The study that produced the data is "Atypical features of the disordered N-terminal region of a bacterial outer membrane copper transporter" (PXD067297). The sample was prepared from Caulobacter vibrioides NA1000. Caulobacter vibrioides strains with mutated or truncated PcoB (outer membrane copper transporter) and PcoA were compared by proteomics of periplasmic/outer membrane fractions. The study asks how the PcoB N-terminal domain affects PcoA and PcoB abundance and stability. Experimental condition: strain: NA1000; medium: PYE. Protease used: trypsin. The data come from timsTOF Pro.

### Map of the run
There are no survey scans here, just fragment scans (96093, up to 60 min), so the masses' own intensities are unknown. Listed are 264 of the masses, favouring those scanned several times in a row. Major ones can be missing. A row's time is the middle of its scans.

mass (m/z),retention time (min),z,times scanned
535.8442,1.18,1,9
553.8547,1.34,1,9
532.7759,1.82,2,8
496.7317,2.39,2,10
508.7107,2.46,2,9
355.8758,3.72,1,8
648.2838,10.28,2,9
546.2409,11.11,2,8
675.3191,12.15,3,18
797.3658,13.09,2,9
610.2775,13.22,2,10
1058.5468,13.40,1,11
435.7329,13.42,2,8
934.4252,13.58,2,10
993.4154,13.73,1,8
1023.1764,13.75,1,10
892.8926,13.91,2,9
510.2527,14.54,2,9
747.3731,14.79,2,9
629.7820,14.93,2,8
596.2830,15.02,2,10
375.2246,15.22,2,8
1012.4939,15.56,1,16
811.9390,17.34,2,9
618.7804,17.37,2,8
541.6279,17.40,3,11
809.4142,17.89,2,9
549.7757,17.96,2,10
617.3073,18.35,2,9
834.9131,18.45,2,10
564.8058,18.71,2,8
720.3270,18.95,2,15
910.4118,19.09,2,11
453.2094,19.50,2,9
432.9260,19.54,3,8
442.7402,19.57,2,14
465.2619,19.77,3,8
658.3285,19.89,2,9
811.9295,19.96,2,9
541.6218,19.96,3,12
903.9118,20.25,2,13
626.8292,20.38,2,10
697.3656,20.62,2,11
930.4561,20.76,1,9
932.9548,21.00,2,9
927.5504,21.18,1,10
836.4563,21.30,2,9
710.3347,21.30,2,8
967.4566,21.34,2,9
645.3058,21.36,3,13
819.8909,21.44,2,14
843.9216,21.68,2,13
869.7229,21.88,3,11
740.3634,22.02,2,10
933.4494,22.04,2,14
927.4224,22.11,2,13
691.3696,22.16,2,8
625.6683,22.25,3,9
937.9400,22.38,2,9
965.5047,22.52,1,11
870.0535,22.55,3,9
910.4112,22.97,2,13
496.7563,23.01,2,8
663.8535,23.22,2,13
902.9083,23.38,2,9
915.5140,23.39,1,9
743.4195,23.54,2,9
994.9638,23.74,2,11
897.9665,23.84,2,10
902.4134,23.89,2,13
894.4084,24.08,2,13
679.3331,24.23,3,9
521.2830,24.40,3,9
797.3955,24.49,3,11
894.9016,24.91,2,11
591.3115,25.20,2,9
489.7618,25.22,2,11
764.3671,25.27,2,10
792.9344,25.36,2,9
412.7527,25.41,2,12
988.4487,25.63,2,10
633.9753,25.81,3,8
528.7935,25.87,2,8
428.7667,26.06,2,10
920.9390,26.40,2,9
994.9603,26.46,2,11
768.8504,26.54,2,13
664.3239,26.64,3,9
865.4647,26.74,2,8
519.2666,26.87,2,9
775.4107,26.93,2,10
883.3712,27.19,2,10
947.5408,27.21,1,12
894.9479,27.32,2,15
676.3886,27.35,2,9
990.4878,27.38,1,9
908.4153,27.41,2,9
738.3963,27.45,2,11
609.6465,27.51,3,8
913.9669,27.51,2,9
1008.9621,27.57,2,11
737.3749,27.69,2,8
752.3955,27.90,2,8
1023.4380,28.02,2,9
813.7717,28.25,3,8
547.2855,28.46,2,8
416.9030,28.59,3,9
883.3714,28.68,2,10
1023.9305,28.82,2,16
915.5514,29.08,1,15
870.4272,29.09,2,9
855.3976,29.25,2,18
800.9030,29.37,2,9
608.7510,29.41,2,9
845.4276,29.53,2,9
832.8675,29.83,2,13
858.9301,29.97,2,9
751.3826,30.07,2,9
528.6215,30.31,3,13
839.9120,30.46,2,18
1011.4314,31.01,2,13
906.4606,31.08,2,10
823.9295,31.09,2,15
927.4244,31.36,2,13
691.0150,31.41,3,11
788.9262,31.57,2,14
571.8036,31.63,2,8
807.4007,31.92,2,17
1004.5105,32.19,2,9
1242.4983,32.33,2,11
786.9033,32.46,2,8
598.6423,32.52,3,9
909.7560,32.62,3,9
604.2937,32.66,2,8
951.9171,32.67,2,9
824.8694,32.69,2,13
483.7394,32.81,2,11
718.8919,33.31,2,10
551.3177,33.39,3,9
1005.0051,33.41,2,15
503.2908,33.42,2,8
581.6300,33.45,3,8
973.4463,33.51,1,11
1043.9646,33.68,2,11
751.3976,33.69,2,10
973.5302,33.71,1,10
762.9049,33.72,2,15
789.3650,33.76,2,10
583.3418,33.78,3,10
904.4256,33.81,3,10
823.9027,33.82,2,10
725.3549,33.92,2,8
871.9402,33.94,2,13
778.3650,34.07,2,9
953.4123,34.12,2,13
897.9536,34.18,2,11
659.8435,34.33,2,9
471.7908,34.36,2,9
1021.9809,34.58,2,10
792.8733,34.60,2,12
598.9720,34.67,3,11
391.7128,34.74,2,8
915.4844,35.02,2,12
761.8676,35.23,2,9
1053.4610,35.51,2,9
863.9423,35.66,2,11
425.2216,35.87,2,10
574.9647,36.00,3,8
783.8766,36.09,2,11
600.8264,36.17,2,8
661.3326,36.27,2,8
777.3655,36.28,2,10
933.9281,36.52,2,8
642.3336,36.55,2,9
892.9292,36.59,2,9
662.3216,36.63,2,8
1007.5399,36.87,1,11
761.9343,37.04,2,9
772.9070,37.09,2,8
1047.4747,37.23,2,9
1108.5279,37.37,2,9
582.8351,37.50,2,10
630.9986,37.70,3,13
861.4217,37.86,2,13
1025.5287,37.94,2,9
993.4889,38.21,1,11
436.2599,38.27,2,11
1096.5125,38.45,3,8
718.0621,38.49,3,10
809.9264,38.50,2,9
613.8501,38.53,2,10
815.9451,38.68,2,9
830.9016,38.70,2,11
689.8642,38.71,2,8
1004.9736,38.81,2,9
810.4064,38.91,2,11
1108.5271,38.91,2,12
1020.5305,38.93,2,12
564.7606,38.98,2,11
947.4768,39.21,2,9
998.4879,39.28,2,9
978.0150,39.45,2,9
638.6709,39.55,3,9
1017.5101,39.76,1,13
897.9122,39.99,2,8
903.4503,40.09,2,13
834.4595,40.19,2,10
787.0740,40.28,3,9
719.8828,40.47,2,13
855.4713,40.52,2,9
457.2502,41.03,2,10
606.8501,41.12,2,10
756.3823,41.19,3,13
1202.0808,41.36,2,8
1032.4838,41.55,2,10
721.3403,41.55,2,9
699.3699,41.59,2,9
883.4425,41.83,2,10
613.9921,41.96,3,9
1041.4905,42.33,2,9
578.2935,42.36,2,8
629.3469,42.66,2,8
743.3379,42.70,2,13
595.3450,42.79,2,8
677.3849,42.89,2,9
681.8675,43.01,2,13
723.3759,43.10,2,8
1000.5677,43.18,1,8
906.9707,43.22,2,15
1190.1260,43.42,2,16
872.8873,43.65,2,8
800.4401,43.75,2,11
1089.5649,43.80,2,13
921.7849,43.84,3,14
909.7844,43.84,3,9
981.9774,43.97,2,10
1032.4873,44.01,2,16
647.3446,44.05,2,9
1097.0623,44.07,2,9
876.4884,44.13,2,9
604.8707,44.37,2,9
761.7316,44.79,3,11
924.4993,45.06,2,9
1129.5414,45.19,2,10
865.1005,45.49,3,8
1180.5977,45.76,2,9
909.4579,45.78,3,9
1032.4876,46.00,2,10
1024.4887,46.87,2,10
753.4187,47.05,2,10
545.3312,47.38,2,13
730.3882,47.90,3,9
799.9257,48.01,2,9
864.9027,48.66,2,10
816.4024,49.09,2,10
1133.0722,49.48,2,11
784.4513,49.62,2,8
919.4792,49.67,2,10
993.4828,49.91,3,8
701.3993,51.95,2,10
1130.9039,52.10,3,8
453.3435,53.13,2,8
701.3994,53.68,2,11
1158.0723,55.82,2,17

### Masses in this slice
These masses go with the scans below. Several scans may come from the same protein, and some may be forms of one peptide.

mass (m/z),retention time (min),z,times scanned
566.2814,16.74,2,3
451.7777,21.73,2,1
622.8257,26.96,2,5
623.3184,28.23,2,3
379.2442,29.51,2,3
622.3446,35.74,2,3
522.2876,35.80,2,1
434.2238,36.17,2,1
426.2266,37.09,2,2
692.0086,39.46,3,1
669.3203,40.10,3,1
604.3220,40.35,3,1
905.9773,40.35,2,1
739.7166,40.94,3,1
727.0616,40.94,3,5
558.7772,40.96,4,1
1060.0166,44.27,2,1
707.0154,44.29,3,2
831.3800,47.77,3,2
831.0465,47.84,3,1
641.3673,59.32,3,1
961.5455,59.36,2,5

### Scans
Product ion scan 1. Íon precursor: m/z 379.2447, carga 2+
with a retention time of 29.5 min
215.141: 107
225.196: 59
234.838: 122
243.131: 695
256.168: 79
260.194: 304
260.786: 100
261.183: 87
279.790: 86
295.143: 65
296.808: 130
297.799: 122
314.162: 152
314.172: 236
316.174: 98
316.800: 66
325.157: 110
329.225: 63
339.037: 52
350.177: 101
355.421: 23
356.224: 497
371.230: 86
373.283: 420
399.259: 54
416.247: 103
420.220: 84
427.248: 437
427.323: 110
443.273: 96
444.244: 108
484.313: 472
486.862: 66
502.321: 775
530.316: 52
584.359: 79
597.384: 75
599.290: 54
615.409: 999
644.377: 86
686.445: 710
Marked peaks: 256.168 is b(3), 260.194 is y(2), 314.172 is ALE internal, 373.283 is y(3), 484.313 is y(4)-H2O, 502.321 is y(4), 615.409 is y(5), 686.445 is y(6)
Best match: AALEIIK
Reliability: 99%
Source protein: Acetylornithine aminotransferase 2 (argD2, Q9A652)

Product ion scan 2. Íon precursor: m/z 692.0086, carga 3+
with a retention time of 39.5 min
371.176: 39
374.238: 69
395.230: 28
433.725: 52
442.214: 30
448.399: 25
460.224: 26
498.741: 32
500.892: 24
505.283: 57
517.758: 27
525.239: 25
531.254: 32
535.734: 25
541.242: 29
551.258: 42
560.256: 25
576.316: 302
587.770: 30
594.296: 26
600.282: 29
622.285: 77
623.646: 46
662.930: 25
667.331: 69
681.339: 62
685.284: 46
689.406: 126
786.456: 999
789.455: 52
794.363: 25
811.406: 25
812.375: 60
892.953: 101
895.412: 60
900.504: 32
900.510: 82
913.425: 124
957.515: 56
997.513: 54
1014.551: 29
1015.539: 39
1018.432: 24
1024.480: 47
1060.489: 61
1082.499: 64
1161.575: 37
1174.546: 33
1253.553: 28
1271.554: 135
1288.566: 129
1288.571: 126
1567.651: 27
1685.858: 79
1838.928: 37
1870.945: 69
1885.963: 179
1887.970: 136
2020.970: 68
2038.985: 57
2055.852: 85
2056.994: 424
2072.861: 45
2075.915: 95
Marked peaks: 371.176 is b(4)-H2O, 374.238 is y(4), 442.214 is b(5)-H2O, 460.224 is b(5), 505.283 is y(5), 531.254 is b(6), 576.316 is y(6), 587.770 is b(13)++, 689.406 is y(7), 786.456 is y(8), 794.363 is b(9)-H2O, 812.375 is b(9), 892.953 is y(19)++, 895.412 is b(10)-H2O, 900.504 is y(9), 913.425 is b(10), 957.515 is y(10), 997.513 is y(11)-NH3, 1014.551 is y(11), 1060.489 is b(11), 1174.546 is b(13), 1271.554 is b(14)-NH3, 1288.571 is b(14), 1685.858 is y(18), 1885.963 is y(20)
Best match: GMTVAAHGSTFGGNPLAMAVGK
Reliability: 99%
Source protein: Acetylornithine aminotransferase 2 (argD2, Q9A652)

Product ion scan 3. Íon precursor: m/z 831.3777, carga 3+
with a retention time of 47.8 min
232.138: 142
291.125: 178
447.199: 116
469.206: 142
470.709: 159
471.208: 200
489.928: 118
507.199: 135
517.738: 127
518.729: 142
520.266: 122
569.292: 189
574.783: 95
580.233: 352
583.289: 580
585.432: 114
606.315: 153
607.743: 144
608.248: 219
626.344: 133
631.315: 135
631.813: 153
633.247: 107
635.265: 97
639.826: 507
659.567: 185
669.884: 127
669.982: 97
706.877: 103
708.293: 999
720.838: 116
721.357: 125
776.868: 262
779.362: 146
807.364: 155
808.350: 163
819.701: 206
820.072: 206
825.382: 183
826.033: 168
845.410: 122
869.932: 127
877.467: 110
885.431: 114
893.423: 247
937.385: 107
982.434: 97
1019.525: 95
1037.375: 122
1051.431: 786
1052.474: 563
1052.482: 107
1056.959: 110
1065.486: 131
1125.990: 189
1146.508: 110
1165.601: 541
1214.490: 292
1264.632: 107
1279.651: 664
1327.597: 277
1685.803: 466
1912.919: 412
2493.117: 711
Marked peaks: 232.138 is y(2), 517.738 is b(9)-H2O++, 574.783 is b(10)-NH3++, 580.233 is y(5), 583.289 is b(10)++, 607.743 is y(10)++, 631.315 is b(11)-NH3++, 631.813 is b(11)-NH3++ isotope, 639.826 is b(11)++, 708.293 is y(6), 720.838 is y(12)++, 721.357 is b(12)++, 807.364 is y(7), 825.382 is p-H2O+++, 1051.431 is y(9), 1052.482 is b(9), 1056.959 is b(18)-NH3++, 1065.486 is b(18)++, 1125.990 is y(19)++, 1214.490 is y(10), 1327.597 is y(11), 1685.803 is b(14), 1912.919 is b(16)
Best match: QLC[Carbamidomethyl]DEHGVLLIYDEVQC[Carbamidomethyl]GMGR
Reliability: 90%
Source protein: Acetylornithine aminotransferase 2 (argD2, Q9A652)

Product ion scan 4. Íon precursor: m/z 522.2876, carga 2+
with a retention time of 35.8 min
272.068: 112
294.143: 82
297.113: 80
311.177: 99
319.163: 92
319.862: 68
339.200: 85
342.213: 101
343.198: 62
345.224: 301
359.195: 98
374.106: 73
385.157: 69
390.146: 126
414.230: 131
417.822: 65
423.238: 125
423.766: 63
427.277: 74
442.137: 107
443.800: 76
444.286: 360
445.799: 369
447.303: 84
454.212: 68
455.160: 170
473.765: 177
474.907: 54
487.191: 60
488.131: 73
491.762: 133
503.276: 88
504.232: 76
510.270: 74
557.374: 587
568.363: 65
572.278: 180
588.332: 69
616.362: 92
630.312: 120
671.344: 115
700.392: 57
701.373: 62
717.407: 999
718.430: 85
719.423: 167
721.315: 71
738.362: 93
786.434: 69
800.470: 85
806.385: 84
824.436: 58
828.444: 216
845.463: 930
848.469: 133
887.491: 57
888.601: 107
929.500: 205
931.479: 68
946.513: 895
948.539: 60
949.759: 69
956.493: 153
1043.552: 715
Marked peaks: 345.224 is y(3), 390.146 is TQC[Carbamidomethyl] internal, 423.238 is y(7)++, 444.286 is y(4), 473.765 is y(8)++, 487.191 is b(4), 557.374 is y(5), 700.392 is y(6)-NH3, 717.407 is y(6), 738.362 is b(7)-H2O, 828.444 is y(7)-NH3, 845.463 is y(7), 929.500 is y(8)-NH3, 946.513 is y(8)
Best match: PTQC[Carbamidomethyl]LVGLR
Reliability: 99%
Source protein: Acetylornithine aminotransferase 2 (argD2, Q9A652)

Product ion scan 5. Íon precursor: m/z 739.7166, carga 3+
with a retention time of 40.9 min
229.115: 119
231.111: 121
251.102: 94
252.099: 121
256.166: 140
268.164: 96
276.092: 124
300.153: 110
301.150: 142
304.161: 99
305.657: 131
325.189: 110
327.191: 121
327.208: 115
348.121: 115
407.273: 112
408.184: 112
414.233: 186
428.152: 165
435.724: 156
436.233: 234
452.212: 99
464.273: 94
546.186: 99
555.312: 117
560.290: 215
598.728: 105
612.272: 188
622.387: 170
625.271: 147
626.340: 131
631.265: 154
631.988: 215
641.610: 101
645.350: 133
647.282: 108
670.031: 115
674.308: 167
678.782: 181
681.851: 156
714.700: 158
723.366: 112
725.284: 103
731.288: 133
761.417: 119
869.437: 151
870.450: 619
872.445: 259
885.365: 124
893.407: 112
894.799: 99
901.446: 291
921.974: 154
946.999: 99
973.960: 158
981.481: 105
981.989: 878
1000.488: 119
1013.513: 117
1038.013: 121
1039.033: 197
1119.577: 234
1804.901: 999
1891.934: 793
Marked peaks: 256.166 is b(3), 327.208 is b(4), 414.233 is b(5), 435.724 is y(9)++, 681.851 is y(13)++, 870.450 is y(9), 981.481 is y(20)++, 1038.013 is y(21)++
Best match: AAIASPTTAAIIVEPVQGEGGAR, carrying a potassium ion in place of a proton (+37.956 Da) at an undetermined site
Reliability: 25%
Source protein: Acetylornithine aminotransferase 2 (argD2, Q9A652), if the peptide is right

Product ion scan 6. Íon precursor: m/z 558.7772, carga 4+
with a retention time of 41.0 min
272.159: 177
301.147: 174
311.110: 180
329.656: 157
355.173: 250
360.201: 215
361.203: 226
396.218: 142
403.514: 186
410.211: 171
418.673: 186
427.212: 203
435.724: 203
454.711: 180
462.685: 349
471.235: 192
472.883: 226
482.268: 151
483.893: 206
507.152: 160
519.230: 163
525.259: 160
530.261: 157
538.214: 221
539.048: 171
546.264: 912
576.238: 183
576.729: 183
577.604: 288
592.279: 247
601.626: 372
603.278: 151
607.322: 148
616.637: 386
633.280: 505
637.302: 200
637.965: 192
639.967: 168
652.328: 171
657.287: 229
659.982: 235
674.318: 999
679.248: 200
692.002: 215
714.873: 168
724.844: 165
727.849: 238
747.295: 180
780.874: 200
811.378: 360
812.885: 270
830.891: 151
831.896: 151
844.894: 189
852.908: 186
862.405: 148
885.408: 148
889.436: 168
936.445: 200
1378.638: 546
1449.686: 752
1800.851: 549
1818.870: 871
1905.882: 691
Marked peaks: 272.159 is IAS internal, 360.201 is y(4), 396.218 is b(5)-H2O, 427.212 is y(9)-NH3++, 435.724 is y(9)++, 471.235 is y(5)-H2O, 546.264 is y(6), 576.238 is y(11)++, 657.287 is y(7)-NH3, 674.318 is y(7), 724.844 is y(14)++, 852.908 is y(17)-NH3++, 1800.851 is y(18)-H2O, 1818.870 is y(18), 1905.882 is y(19)
Best match: AAIASPTTAAIIVEPVQGEGGAR, carrying an iron(III) ion in place of three protons (+52.911 Da) at an undetermined site
Reliability: 40%
Source protein: Acetylornithine aminotransferase 2 (argD2, Q9A652), if the peptide is right

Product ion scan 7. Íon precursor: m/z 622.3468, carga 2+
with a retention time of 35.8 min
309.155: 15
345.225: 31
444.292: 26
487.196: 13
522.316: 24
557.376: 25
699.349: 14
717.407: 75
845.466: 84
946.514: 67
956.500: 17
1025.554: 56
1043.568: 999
Compared with scan 4, the neutral mass is about 200.12 Da heavier. Recurring here: that scan's y(3), y(4), y(5), y(6), y(7) and y(8).
Marked peaks: 345.225 is y(3), 444.292 is y(4), 487.196 is PTQC[Carbamidomethyl] internal, 557.376 is y(5), 699.349 is PTQC[Carbamidomethyl]LV internal, 717.407 is y(6), 845.466 is y(7), 946.514 is y(8), 1025.554 is y(9)-H2O, 1043.568 is y(9)
Best match: SIPTQC[Carbamidomethyl]LVGLR
Reliability: 99%
Source protein: Acetylornithine aminotransferase 2 (argD2, Q9A652)

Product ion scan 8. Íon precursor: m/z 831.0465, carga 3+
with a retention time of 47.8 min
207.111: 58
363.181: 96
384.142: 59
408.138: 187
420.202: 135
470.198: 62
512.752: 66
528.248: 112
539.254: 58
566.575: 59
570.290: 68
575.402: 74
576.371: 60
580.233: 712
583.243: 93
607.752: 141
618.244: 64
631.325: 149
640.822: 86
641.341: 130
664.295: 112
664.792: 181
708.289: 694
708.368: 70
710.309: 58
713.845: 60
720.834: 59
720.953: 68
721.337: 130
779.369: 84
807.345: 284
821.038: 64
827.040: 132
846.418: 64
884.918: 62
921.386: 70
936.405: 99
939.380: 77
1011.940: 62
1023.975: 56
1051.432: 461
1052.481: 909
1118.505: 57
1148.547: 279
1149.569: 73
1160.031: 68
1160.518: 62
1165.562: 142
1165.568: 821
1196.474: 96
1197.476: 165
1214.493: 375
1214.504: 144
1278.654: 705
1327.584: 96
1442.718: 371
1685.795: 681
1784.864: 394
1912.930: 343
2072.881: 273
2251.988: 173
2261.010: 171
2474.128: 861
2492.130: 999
Against scan 3, this peptide measures about 0.99 Da lighter. The peaks in common include that scan's y(5), y(6), y(7), y(10), y(10)++ and y(11).
Marked peaks: 207.111 is b(2)-H2O, 363.181 is y(3), 408.138 is YDE internal, 420.202 is y(4), 580.233 is y(5), 607.752 is y(10)++, 664.295 is y(11)++, 664.792 is y(11)++ isotope, 708.289 is y(6), 720.834 is b(12)++, 807.345 is y(7), 846.418 is y(15)-H2O++, 936.405 is y(8), 1051.432 is b(9), 1196.474 is y(10)-H2O, 1197.476 is y(10)-NH3, 1214.493 is y(10), 1327.584 is y(11)
Best match: [Gln->pyro-Glu]-QLC[Carbamidomethyl]DEH[Oxidation]GVLLIYDEVQC[Carbamidomethyl]GMGR
Reliability: 90%
Source protein: Acetylornithine aminotransferase 2 (argD2, Q9A652)

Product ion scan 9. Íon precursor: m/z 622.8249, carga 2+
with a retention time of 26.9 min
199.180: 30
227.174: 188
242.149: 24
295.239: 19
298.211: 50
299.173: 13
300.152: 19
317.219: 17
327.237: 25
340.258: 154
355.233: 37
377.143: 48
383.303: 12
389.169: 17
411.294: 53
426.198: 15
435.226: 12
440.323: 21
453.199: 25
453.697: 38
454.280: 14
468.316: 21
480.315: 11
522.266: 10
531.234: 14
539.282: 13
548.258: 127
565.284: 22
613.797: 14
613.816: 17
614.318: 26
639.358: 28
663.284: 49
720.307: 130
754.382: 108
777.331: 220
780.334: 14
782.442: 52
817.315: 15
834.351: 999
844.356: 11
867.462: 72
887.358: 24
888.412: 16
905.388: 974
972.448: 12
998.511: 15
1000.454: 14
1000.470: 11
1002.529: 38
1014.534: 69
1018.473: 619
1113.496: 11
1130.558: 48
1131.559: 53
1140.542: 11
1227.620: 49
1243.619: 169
Marked peaks: 199.180 is a(2), 227.174 is b(2), 242.149 is IAG internal, 298.211 is LIA internal, 299.173 is IAGG internal, 340.258 is b(3), 355.233 is LIAG internal, 383.303 is a(4), 389.169 is y(7)++, 411.294 is b(4), 440.323 is a(5), 453.199 is y(9)++, 468.316 is b(5), 531.234 is y(4)-NH3, 548.258 is y(4), 613.816 is p-H2O++, 614.318 is p-NH3++, 663.284 is y(5), 720.307 is y(6), 777.331 is y(7), 817.315 is y(8)-NH3, 834.351 is y(8), 905.388 is y(9), 1000.470 is y(10)-H2O, 1018.473 is y(10), 1131.559 is y(11)
Best match: LLIAGGGDNC[Carbamidomethyl]VR
Reliability: 99%
Source protein: Acetylornithine aminotransferase 2 (argD2, Q9A652)
Probable second peptide in the scan: IEGYPAEQIPK [z=2] - 300.152 is b(3), 782.442 is y(7), 888.412 is b(8), 1002.529 is y(9)

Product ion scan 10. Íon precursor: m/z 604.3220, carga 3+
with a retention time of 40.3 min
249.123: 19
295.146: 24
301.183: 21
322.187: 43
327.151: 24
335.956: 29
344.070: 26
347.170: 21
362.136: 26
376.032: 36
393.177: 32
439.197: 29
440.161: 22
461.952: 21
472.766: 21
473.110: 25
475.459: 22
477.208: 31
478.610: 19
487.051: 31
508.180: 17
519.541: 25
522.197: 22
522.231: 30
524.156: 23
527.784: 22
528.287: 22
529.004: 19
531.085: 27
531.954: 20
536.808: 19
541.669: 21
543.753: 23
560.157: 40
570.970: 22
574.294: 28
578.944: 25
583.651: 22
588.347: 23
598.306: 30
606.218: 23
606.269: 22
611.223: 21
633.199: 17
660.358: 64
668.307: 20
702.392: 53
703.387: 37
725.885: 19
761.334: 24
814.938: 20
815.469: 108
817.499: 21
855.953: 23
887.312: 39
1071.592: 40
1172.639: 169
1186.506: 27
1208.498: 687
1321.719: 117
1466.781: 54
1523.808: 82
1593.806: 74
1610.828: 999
Marked peaks: 249.123 is FT internal, 295.146 is FF internal, 439.197 is SGFF internal, 527.784 is y(9)-NH3++, 528.287 is y(9)-NH3++ isotope, 588.347 is y(5), 660.358 is y(11)++, 702.392 is y(6), 815.469 is y(7), 1071.592 is y(9), 1172.639 is y(10), 1466.781 is y(12), 1523.808 is y(13), 1593.806 is y(14)-NH3, 1610.828 is y(14)
Best match: TVSGFFTQQLNGLKDR
Reliability: 99%
Source protein: Acetylornithine aminotransferase 2 (argD2, Q9A652)

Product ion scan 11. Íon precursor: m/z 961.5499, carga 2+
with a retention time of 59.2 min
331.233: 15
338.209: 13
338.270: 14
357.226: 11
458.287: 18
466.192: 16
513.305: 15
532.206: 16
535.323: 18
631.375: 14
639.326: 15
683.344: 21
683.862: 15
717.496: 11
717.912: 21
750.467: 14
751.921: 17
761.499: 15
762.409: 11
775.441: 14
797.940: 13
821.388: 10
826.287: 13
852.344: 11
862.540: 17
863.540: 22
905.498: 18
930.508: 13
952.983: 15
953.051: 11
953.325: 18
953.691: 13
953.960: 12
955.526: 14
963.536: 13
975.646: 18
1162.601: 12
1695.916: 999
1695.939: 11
Marked peaks: 331.233 is y(3), 513.305 is y(5)-H2O, 535.323 is PPLNL internal, 631.375 is b(6)-NH3, 761.499 is b(7), 862.540 is b(8), 953.051 is p-NH3++, 1695.916 is y(16)
Best match: LLPPLNLTIEEASEAIAK
Reliability: 60%
Source protein: Acetylornithine aminotransferase 2 (argD2, Q9A652), if the peptide is right

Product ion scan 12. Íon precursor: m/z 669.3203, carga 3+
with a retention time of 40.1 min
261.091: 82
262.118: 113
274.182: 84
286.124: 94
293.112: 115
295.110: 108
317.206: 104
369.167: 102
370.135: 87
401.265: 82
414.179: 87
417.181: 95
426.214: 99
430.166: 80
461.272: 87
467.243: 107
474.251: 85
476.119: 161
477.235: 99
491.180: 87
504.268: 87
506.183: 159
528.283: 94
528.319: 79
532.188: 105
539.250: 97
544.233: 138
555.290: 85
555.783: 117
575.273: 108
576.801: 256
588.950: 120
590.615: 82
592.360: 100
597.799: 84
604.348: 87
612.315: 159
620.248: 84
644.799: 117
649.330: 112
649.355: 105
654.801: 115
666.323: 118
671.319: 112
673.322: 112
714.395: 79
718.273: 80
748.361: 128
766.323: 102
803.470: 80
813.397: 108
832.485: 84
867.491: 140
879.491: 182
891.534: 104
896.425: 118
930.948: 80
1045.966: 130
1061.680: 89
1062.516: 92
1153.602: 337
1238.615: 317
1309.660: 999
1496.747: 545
Marked peaks: 555.290 is y(11)++, 748.361 is y(14)++, 1238.615 is y(12), 1309.660 is y(13)
Best match: FAYEWAEGGEPHIMAVAK
Reliability: 60%
Source protein: Acetylornithine aminotransferase 2 (argD2, Q9A652), if the peptide is right

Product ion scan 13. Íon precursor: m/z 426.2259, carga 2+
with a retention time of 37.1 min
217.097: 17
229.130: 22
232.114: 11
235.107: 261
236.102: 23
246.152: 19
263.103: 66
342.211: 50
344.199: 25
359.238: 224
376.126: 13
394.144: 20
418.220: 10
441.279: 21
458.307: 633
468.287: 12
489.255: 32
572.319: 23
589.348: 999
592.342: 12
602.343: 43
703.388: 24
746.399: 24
Marked peaks: 229.130 is y(2)-NH3, 235.107 is a(2), 246.152 is y(2), 263.103 is b(2), 342.211 is y(3)-NH3, 344.199 is MVL internal, 359.238 is y(3), 376.126 is b(3)-H2O, 394.144 is b(3), 441.279 is y(4)-NH3, 458.307 is y(4), 572.319 is y(5)-NH3, 589.348 is y(5)
Best match: DFMVLAR
Reliability: 99%
Source protein: Acetylornithine aminotransferase 2 (argD2, Q9A652)

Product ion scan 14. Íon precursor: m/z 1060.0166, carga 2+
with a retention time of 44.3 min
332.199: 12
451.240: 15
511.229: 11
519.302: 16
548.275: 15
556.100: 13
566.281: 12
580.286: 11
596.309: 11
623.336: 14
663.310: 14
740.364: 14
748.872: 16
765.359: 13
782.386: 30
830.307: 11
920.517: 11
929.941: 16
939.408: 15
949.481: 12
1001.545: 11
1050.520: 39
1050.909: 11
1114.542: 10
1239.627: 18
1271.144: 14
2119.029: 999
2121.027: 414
Marked peaks: 332.199 is b(3), 519.302 is y(5), 929.941 is y(17)++, 2119.029 is p
Best match: LFAYEWAEGGEPHIMAVAK
Reliability: 60%
Source protein: Acetylornithine aminotransferase 2 (argD2, Q9A652), if the peptide is right

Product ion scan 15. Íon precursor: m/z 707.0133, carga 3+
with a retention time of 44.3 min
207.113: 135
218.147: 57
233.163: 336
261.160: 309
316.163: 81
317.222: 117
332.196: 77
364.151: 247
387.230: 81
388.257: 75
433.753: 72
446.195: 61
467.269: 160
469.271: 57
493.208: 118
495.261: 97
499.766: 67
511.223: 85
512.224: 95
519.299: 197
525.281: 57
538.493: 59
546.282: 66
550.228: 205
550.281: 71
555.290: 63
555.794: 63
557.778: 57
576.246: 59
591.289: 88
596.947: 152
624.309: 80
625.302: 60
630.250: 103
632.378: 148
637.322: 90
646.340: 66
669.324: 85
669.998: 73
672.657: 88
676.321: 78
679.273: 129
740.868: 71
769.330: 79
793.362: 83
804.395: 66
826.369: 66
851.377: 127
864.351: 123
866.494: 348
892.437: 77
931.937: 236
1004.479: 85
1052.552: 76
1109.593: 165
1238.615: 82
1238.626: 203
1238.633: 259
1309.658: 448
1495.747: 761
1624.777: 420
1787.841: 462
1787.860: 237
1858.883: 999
Marked peaks: 218.147 is y(2), 233.163 is a(2), 261.160 is b(2), 317.222 is y(3), 332.196 is b(3), 364.151 is AYE internal, 388.257 is y(4), 433.753 is y(8)++, 467.269 is a(4), 495.261 is b(4), 519.299 is y(5), 546.282 is y(11)-H2O++, 550.228 is AYEW internal, 550.281 is PHIMA internal, 555.290 is y(11)++, 555.794 is y(11)++ isotope, 624.309 is b(5), 632.378 is y(6), 669.324 is y(18)+++, 804.395 is y(15)-NH3++, 866.494 is y(8), 1052.552 is y(10), 1109.593 is y(11), 1238.615 is y(12), 1309.658 is y(13), 1495.747 is y(14), 1624.777 is y(15), 1787.841 is y(16), 1858.883 is y(17)
Best match: LFAYEWAEGGEPHIMAVAK
Reliability: 99%
Source protein: Acetylornithine aminotransferase 2 (argD2, Q9A652)

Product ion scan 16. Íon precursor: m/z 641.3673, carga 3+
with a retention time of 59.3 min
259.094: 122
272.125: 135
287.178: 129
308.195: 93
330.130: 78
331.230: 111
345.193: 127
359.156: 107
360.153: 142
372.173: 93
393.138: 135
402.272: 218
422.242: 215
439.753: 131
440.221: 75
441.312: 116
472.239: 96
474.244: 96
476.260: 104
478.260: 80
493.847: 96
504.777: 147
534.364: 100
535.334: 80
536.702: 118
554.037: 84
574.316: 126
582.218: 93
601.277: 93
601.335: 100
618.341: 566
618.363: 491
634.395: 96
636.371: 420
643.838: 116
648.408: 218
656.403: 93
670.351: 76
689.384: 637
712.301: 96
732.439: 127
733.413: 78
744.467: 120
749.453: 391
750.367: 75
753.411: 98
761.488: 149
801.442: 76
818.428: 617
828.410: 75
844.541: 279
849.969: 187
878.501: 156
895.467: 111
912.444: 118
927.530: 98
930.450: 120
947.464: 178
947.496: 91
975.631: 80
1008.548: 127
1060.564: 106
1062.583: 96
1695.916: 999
Marked peaks: 259.094 is EE internal, 308.195 is LPP internal, 330.130 is EEA internal, 331.230 is y(3), 345.193 is y(7)++, 359.156 is ASEA internal, 402.272 is y(4), 422.242 is PPLN internal, 474.244 is y(9)++, 534.364 is b(5), 618.341 is y(6), 636.371 is PPLNLT internal, 648.408 is b(6), 689.384 is y(7), 744.467 is b(7)-NH3, 761.488 is b(7), 818.428 is y(8), 844.541 is b(8)-H2O, 930.450 is y(9)-NH3, 947.464 is y(9), 975.631 is b(9), 1060.564 is y(10), 1695.916 is y(16)
Best match: LLPPLNLTIEEASEAIAK
Reliability: 99%
Source protein: Acetylornithine aminotransferase 2 (argD2, Q9A652)

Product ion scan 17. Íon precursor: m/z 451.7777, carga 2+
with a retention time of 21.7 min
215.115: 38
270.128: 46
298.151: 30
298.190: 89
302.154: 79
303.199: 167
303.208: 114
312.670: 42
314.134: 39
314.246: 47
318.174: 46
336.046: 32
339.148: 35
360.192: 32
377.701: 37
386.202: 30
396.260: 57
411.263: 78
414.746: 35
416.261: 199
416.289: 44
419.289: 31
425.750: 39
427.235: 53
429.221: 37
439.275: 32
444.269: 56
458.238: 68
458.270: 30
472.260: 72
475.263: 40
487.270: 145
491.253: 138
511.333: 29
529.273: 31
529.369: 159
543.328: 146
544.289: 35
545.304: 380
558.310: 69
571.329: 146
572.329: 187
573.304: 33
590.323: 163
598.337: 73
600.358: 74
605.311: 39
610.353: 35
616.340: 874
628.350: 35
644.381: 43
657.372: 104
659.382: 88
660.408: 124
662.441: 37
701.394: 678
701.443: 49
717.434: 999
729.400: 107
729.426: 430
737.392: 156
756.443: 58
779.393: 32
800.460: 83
Marked peaks: 302.154 is GML internal, 303.199 is y(3), 414.746 is y(8)-NH3++, 416.289 is y(4), 487.270 is b(5), 529.369 is y(5), 600.358 is b(6), 657.372 is b(7), 660.408 is y(6), 717.434 is y(7), 756.443 is b(8)
Best match: GKGMLIGVK
Reliability: 99%
Source protein: Acetylornithine aminotransferase 2 (argD2, Q9A652)

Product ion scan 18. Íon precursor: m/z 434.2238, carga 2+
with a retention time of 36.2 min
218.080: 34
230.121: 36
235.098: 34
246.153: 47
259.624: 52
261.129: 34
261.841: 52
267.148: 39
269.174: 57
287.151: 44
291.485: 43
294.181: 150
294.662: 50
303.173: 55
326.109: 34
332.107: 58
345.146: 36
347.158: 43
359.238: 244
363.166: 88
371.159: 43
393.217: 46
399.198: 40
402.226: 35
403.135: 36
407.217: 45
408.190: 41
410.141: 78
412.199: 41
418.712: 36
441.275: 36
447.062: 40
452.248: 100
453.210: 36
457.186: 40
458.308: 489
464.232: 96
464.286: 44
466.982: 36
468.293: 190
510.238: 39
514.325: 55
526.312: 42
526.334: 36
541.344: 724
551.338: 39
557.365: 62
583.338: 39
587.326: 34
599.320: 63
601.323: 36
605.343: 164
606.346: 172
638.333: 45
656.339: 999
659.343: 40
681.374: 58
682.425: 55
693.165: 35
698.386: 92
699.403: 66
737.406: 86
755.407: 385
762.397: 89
Compared with scan 13, this peptide measures about 16.00 Da heavier. The peaks in common include that scan's y(2), y(3) and y(4). Moved by the same mass: that scan's b(3) to 410.141, y(5) to 605.343.
Marked peaks: 246.153 is y(2), 294.662 is y(5)-NH3++, 303.173 is y(5)++, 359.238 is y(3), 410.141 is b(3), 441.275 is y(4)-NH3, 458.308 is y(4), 541.344 is y(5)-CH4SO, 605.343 is y(5)
Best match: DFM[Oxidation]VLAR
Reliability: 95%
Source protein: Acetylornithine aminotransferase 2 (argD2, Q9A652)
Probable second peptide in the scan: LVGFGTFK [z=2] - 294.181 is y(2), 452.248 is y(4), 599.320 is y(5), 656.339 is y(6), 755.407 is y(7)

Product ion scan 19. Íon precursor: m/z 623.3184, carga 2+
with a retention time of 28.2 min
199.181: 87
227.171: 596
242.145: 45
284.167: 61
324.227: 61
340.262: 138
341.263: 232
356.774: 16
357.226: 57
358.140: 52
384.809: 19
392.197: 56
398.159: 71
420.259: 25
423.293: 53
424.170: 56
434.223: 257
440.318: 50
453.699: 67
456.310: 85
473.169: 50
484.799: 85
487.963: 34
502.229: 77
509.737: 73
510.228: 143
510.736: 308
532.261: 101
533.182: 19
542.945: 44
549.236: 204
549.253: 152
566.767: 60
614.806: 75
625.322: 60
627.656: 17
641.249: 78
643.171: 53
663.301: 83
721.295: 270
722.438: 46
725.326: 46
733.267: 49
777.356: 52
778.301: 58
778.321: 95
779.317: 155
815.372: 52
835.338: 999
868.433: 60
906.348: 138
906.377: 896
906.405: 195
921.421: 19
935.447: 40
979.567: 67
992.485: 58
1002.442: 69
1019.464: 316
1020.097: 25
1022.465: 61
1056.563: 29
Against scan 9, the neutral mass is about 0.99 Da heavier. The peaks in common include scan 9's b(2) and b(3). Shifted by that mass: scan 9's y(4) to 549.253, y(6) to 721.295, y(7) to 778.321, y(8) to 835.338, y(9) to 906.377.
Marked peaks: 199.181 is a(2), 227.171 is b(2), 340.262 is b(3), 434.223 is y(3), 453.699 is y(9)++, 510.228 is y(10)++, 549.253 is y(4), 566.767 is y(11)++, 614.806 is p-NH3++, 721.295 is y(6), 778.321 is y(7), 835.338 is y(8), 906.377 is y(9), 1002.442 is y(10)-NH3, 1019.464 is y(10)
Best match: LLIAGGGDN[Deamidated]C[Carbamidomethyl]VR
Reliability: 99%
Source protein: Acetylornithine aminotransferase 2 (argD2, Q9A652)

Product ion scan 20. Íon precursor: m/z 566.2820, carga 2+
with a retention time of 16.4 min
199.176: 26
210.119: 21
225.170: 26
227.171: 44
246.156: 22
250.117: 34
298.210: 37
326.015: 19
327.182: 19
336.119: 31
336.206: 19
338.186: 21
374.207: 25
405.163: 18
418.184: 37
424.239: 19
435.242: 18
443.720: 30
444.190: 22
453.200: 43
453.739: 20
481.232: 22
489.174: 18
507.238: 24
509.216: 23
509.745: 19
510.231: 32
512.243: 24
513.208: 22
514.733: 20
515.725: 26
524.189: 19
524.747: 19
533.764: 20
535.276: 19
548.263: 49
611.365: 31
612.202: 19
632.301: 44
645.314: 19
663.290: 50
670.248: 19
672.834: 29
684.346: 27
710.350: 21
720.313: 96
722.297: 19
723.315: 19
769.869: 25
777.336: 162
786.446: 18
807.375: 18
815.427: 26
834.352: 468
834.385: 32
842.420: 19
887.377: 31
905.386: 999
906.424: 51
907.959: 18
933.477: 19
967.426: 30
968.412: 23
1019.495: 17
Compared with scan 9, this peptide measures about 113.09 Da lighter. Recurring here: that scan's b(2), y(4), y(5), y(6), y(7), y(8), y(9) and y(9)++. Shifted by that mass: that scan's b(4) to 298.210 (b(3) here).
Marked peaks: 227.171 is b(2), 298.210 is b(3), 444.190 is y(9)-H2O++, 453.200 is y(9)++, 489.174 is DNC[Carbamidomethyl]V internal, 509.745 is y(10)++, 548.263 is y(4), 663.290 is y(5), 720.313 is y(6), 777.336 is y(7), 834.352 is y(8), 887.377 is y(9)-H2O, 905.386 is y(9)
Best match: LIAGGGDNC[Carbamidomethyl]VR
Reliability: 99%
Source protein: Acetylornithine aminotransferase 2 (argD2, Q9A652)

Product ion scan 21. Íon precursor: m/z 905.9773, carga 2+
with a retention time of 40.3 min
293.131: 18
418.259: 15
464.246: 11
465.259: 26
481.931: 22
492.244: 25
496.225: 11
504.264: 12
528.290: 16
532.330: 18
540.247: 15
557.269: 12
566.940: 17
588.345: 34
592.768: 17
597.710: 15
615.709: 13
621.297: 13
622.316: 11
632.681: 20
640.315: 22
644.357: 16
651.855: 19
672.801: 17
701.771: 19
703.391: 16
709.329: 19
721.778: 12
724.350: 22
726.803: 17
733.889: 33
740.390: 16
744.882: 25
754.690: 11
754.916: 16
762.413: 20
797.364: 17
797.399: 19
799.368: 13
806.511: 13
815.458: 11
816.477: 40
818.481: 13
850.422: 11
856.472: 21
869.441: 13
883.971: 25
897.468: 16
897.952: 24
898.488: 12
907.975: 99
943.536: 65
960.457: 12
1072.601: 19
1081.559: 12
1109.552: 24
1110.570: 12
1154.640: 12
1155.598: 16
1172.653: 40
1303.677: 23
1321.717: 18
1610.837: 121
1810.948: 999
Same neutral mass as scan 10, in a different charge state and at about the same time. Recurring here: scan 10's y(5), y(7), y(10) and y(14).
Marked peaks: 464.246 is a(5), 492.244 is b(5), 588.345 is y(5), 621.297 is b(6)-H2O, 651.855 is y(11)-NH3++, 733.889 is y(12)++, 762.413 is y(13)++, 797.399 is y(14)-NH3++, 815.458 is y(7), 850.422 is b(8)-H2O, 897.468 is p-NH3++, 943.536 is y(8), 1081.559 is a(10), 1109.552 is b(10), 1154.640 is y(10)-H2O, 1155.598 is y(10)-NH3, 1172.653 is y(10), 1610.837 is y(14), 1810.948 is p
Best match: TVSGFFTQQLNGLKDR
Reliability: 99%
Source protein: Acetylornithine aminotransferase 2 (argD2, Q9A652)

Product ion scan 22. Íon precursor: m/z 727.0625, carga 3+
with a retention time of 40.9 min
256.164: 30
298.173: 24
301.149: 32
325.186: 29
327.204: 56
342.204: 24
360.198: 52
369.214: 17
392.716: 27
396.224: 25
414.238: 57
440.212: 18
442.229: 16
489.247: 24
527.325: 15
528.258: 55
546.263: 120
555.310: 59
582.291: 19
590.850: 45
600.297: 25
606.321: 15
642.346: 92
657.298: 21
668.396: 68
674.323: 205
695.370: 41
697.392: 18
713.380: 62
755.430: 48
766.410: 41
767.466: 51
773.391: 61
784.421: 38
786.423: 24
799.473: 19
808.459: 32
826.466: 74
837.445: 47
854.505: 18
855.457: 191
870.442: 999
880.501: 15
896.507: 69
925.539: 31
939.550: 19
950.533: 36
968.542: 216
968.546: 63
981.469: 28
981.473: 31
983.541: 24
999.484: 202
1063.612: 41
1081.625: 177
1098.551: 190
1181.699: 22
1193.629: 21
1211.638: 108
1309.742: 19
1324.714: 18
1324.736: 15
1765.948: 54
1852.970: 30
Marked peaks: 256.164 is b(3), 325.186 is PVQ internal, 327.204 is b(4), 342.204 is IVE internal, 360.198 is y(4), 369.214 is IASP internal, 396.224 is b(5)-H2O, 414.238 is b(5), 442.229 is PTTAA internal, 489.247 is y(5), 528.258 is y(6)-H2O, 546.263 is y(6), 555.310 is PTTAAI internal, 606.321 is y(12)++, 657.298 is y(7)-NH3, 674.323 is y(7), 695.370 is b(8)-H2O, 713.380 is b(8), 766.410 is b(9)-H2O, 773.391 is y(8), 784.421 is b(9), 837.445 is b(10)-H2O, 855.457 is b(10), 870.442 is y(9), 950.533 is b(11)-H2O, 968.542 is b(11), 981.473 is y(10)-H2O, 999.484 is y(10), 1063.612 is b(12)-H2O, 1081.625 is b(12), 1098.551 is y(11), 1193.629 is y(12)-H2O, 1211.638 is y(12), 1309.742 is b(14), 1324.714 is y(13), 1765.948 is y(18), 1852.970 is y(19)
Best match: AAIASPTTAAIIVEPVQGEGGAR
Reliability: 99%
Source protein: Acetylornithine aminotransferase 2 (argD2, Q9A652)

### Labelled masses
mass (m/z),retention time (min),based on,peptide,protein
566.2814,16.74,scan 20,LIAGGGDNC[Carbamidomethyl]VR,argD2
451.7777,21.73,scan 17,GKGMLIGVK,argD2
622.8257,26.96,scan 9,LLIAGGGDNC[Carbamidomethyl]VR,argD2
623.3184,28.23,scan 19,LLIAGGGDN[Deamidated]C[Carbamidomethyl]VR,argD2
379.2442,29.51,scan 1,AALEIIK,argD2
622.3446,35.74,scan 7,SIPTQC[Carbamidomethyl]LVGLR,argD2
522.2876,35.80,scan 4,PTQC[Carbamidomethyl]LVGLR,argD2
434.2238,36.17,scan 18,DFM[Oxidation]VLAR,argD2
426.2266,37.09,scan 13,DFMVLAR,argD2
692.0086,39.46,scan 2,GMTVAAHGSTFGGNPLAMAVGK,argD2
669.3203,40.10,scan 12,FAYEWAEGGEPHIMAVAK (uncertain),"argD2, if the peptide is right"
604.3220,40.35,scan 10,TVSGFFTQQLNGLKDR,argD2
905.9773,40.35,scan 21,TVSGFFTQQLNGLKDR,argD2
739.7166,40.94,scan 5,"AAIASPTTAAIIVEPVQGEGGAR plus a potassium ion in place of a proton (+37.956 Da), site not determined (only a guess)","argD2, if the peptide is right"
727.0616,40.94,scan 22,AAIASPTTAAIIVEPVQGEGGAR,argD2
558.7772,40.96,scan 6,AAIASPTTAAIIVEPVQGEGGAR with an iron(III) ion in place of three protons (+52.911 Da); the site is not settled (only a guess),"argD2, if the peptide is right"
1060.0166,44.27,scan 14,LFAYEWAEGGEPHIMAVAK (uncertain),"argD2, if the peptide is right"
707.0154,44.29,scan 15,LFAYEWAEGGEPHIMAVAK,argD2
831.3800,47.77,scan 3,QLC[Carbamidomethyl]DEHGVLLIYDEVQC[Carbamidomethyl]GMGR,argD2
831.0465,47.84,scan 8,[Gln->pyro-Glu]-QLC[Carbamidomethyl]DEH[Oxidation]GVLLIYDEVQC[Carbamidomethyl]GMGR,argD2
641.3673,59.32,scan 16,LLPPLNLTIEEASEAIAK,argD2
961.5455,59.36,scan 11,LLPPLNLTIEEASEAIAK (uncertain),"argD2, if the peptide is right"

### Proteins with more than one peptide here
- Scans 1, 2, 3, 4, 7, 8, 9, 10, 13, 15, 16, 17, 18, 19, 20, 21 and 22: 13 peptides of Acetylornithine aminotransferase 2 (argD2, Q9A652). These scans cover residues 178-232, 236-254, 274-302, 312-327, 337-345, 352-358 and 362-391 of its 405 residues. Scans 5, 6, 11, 12 and 14 may belong here too.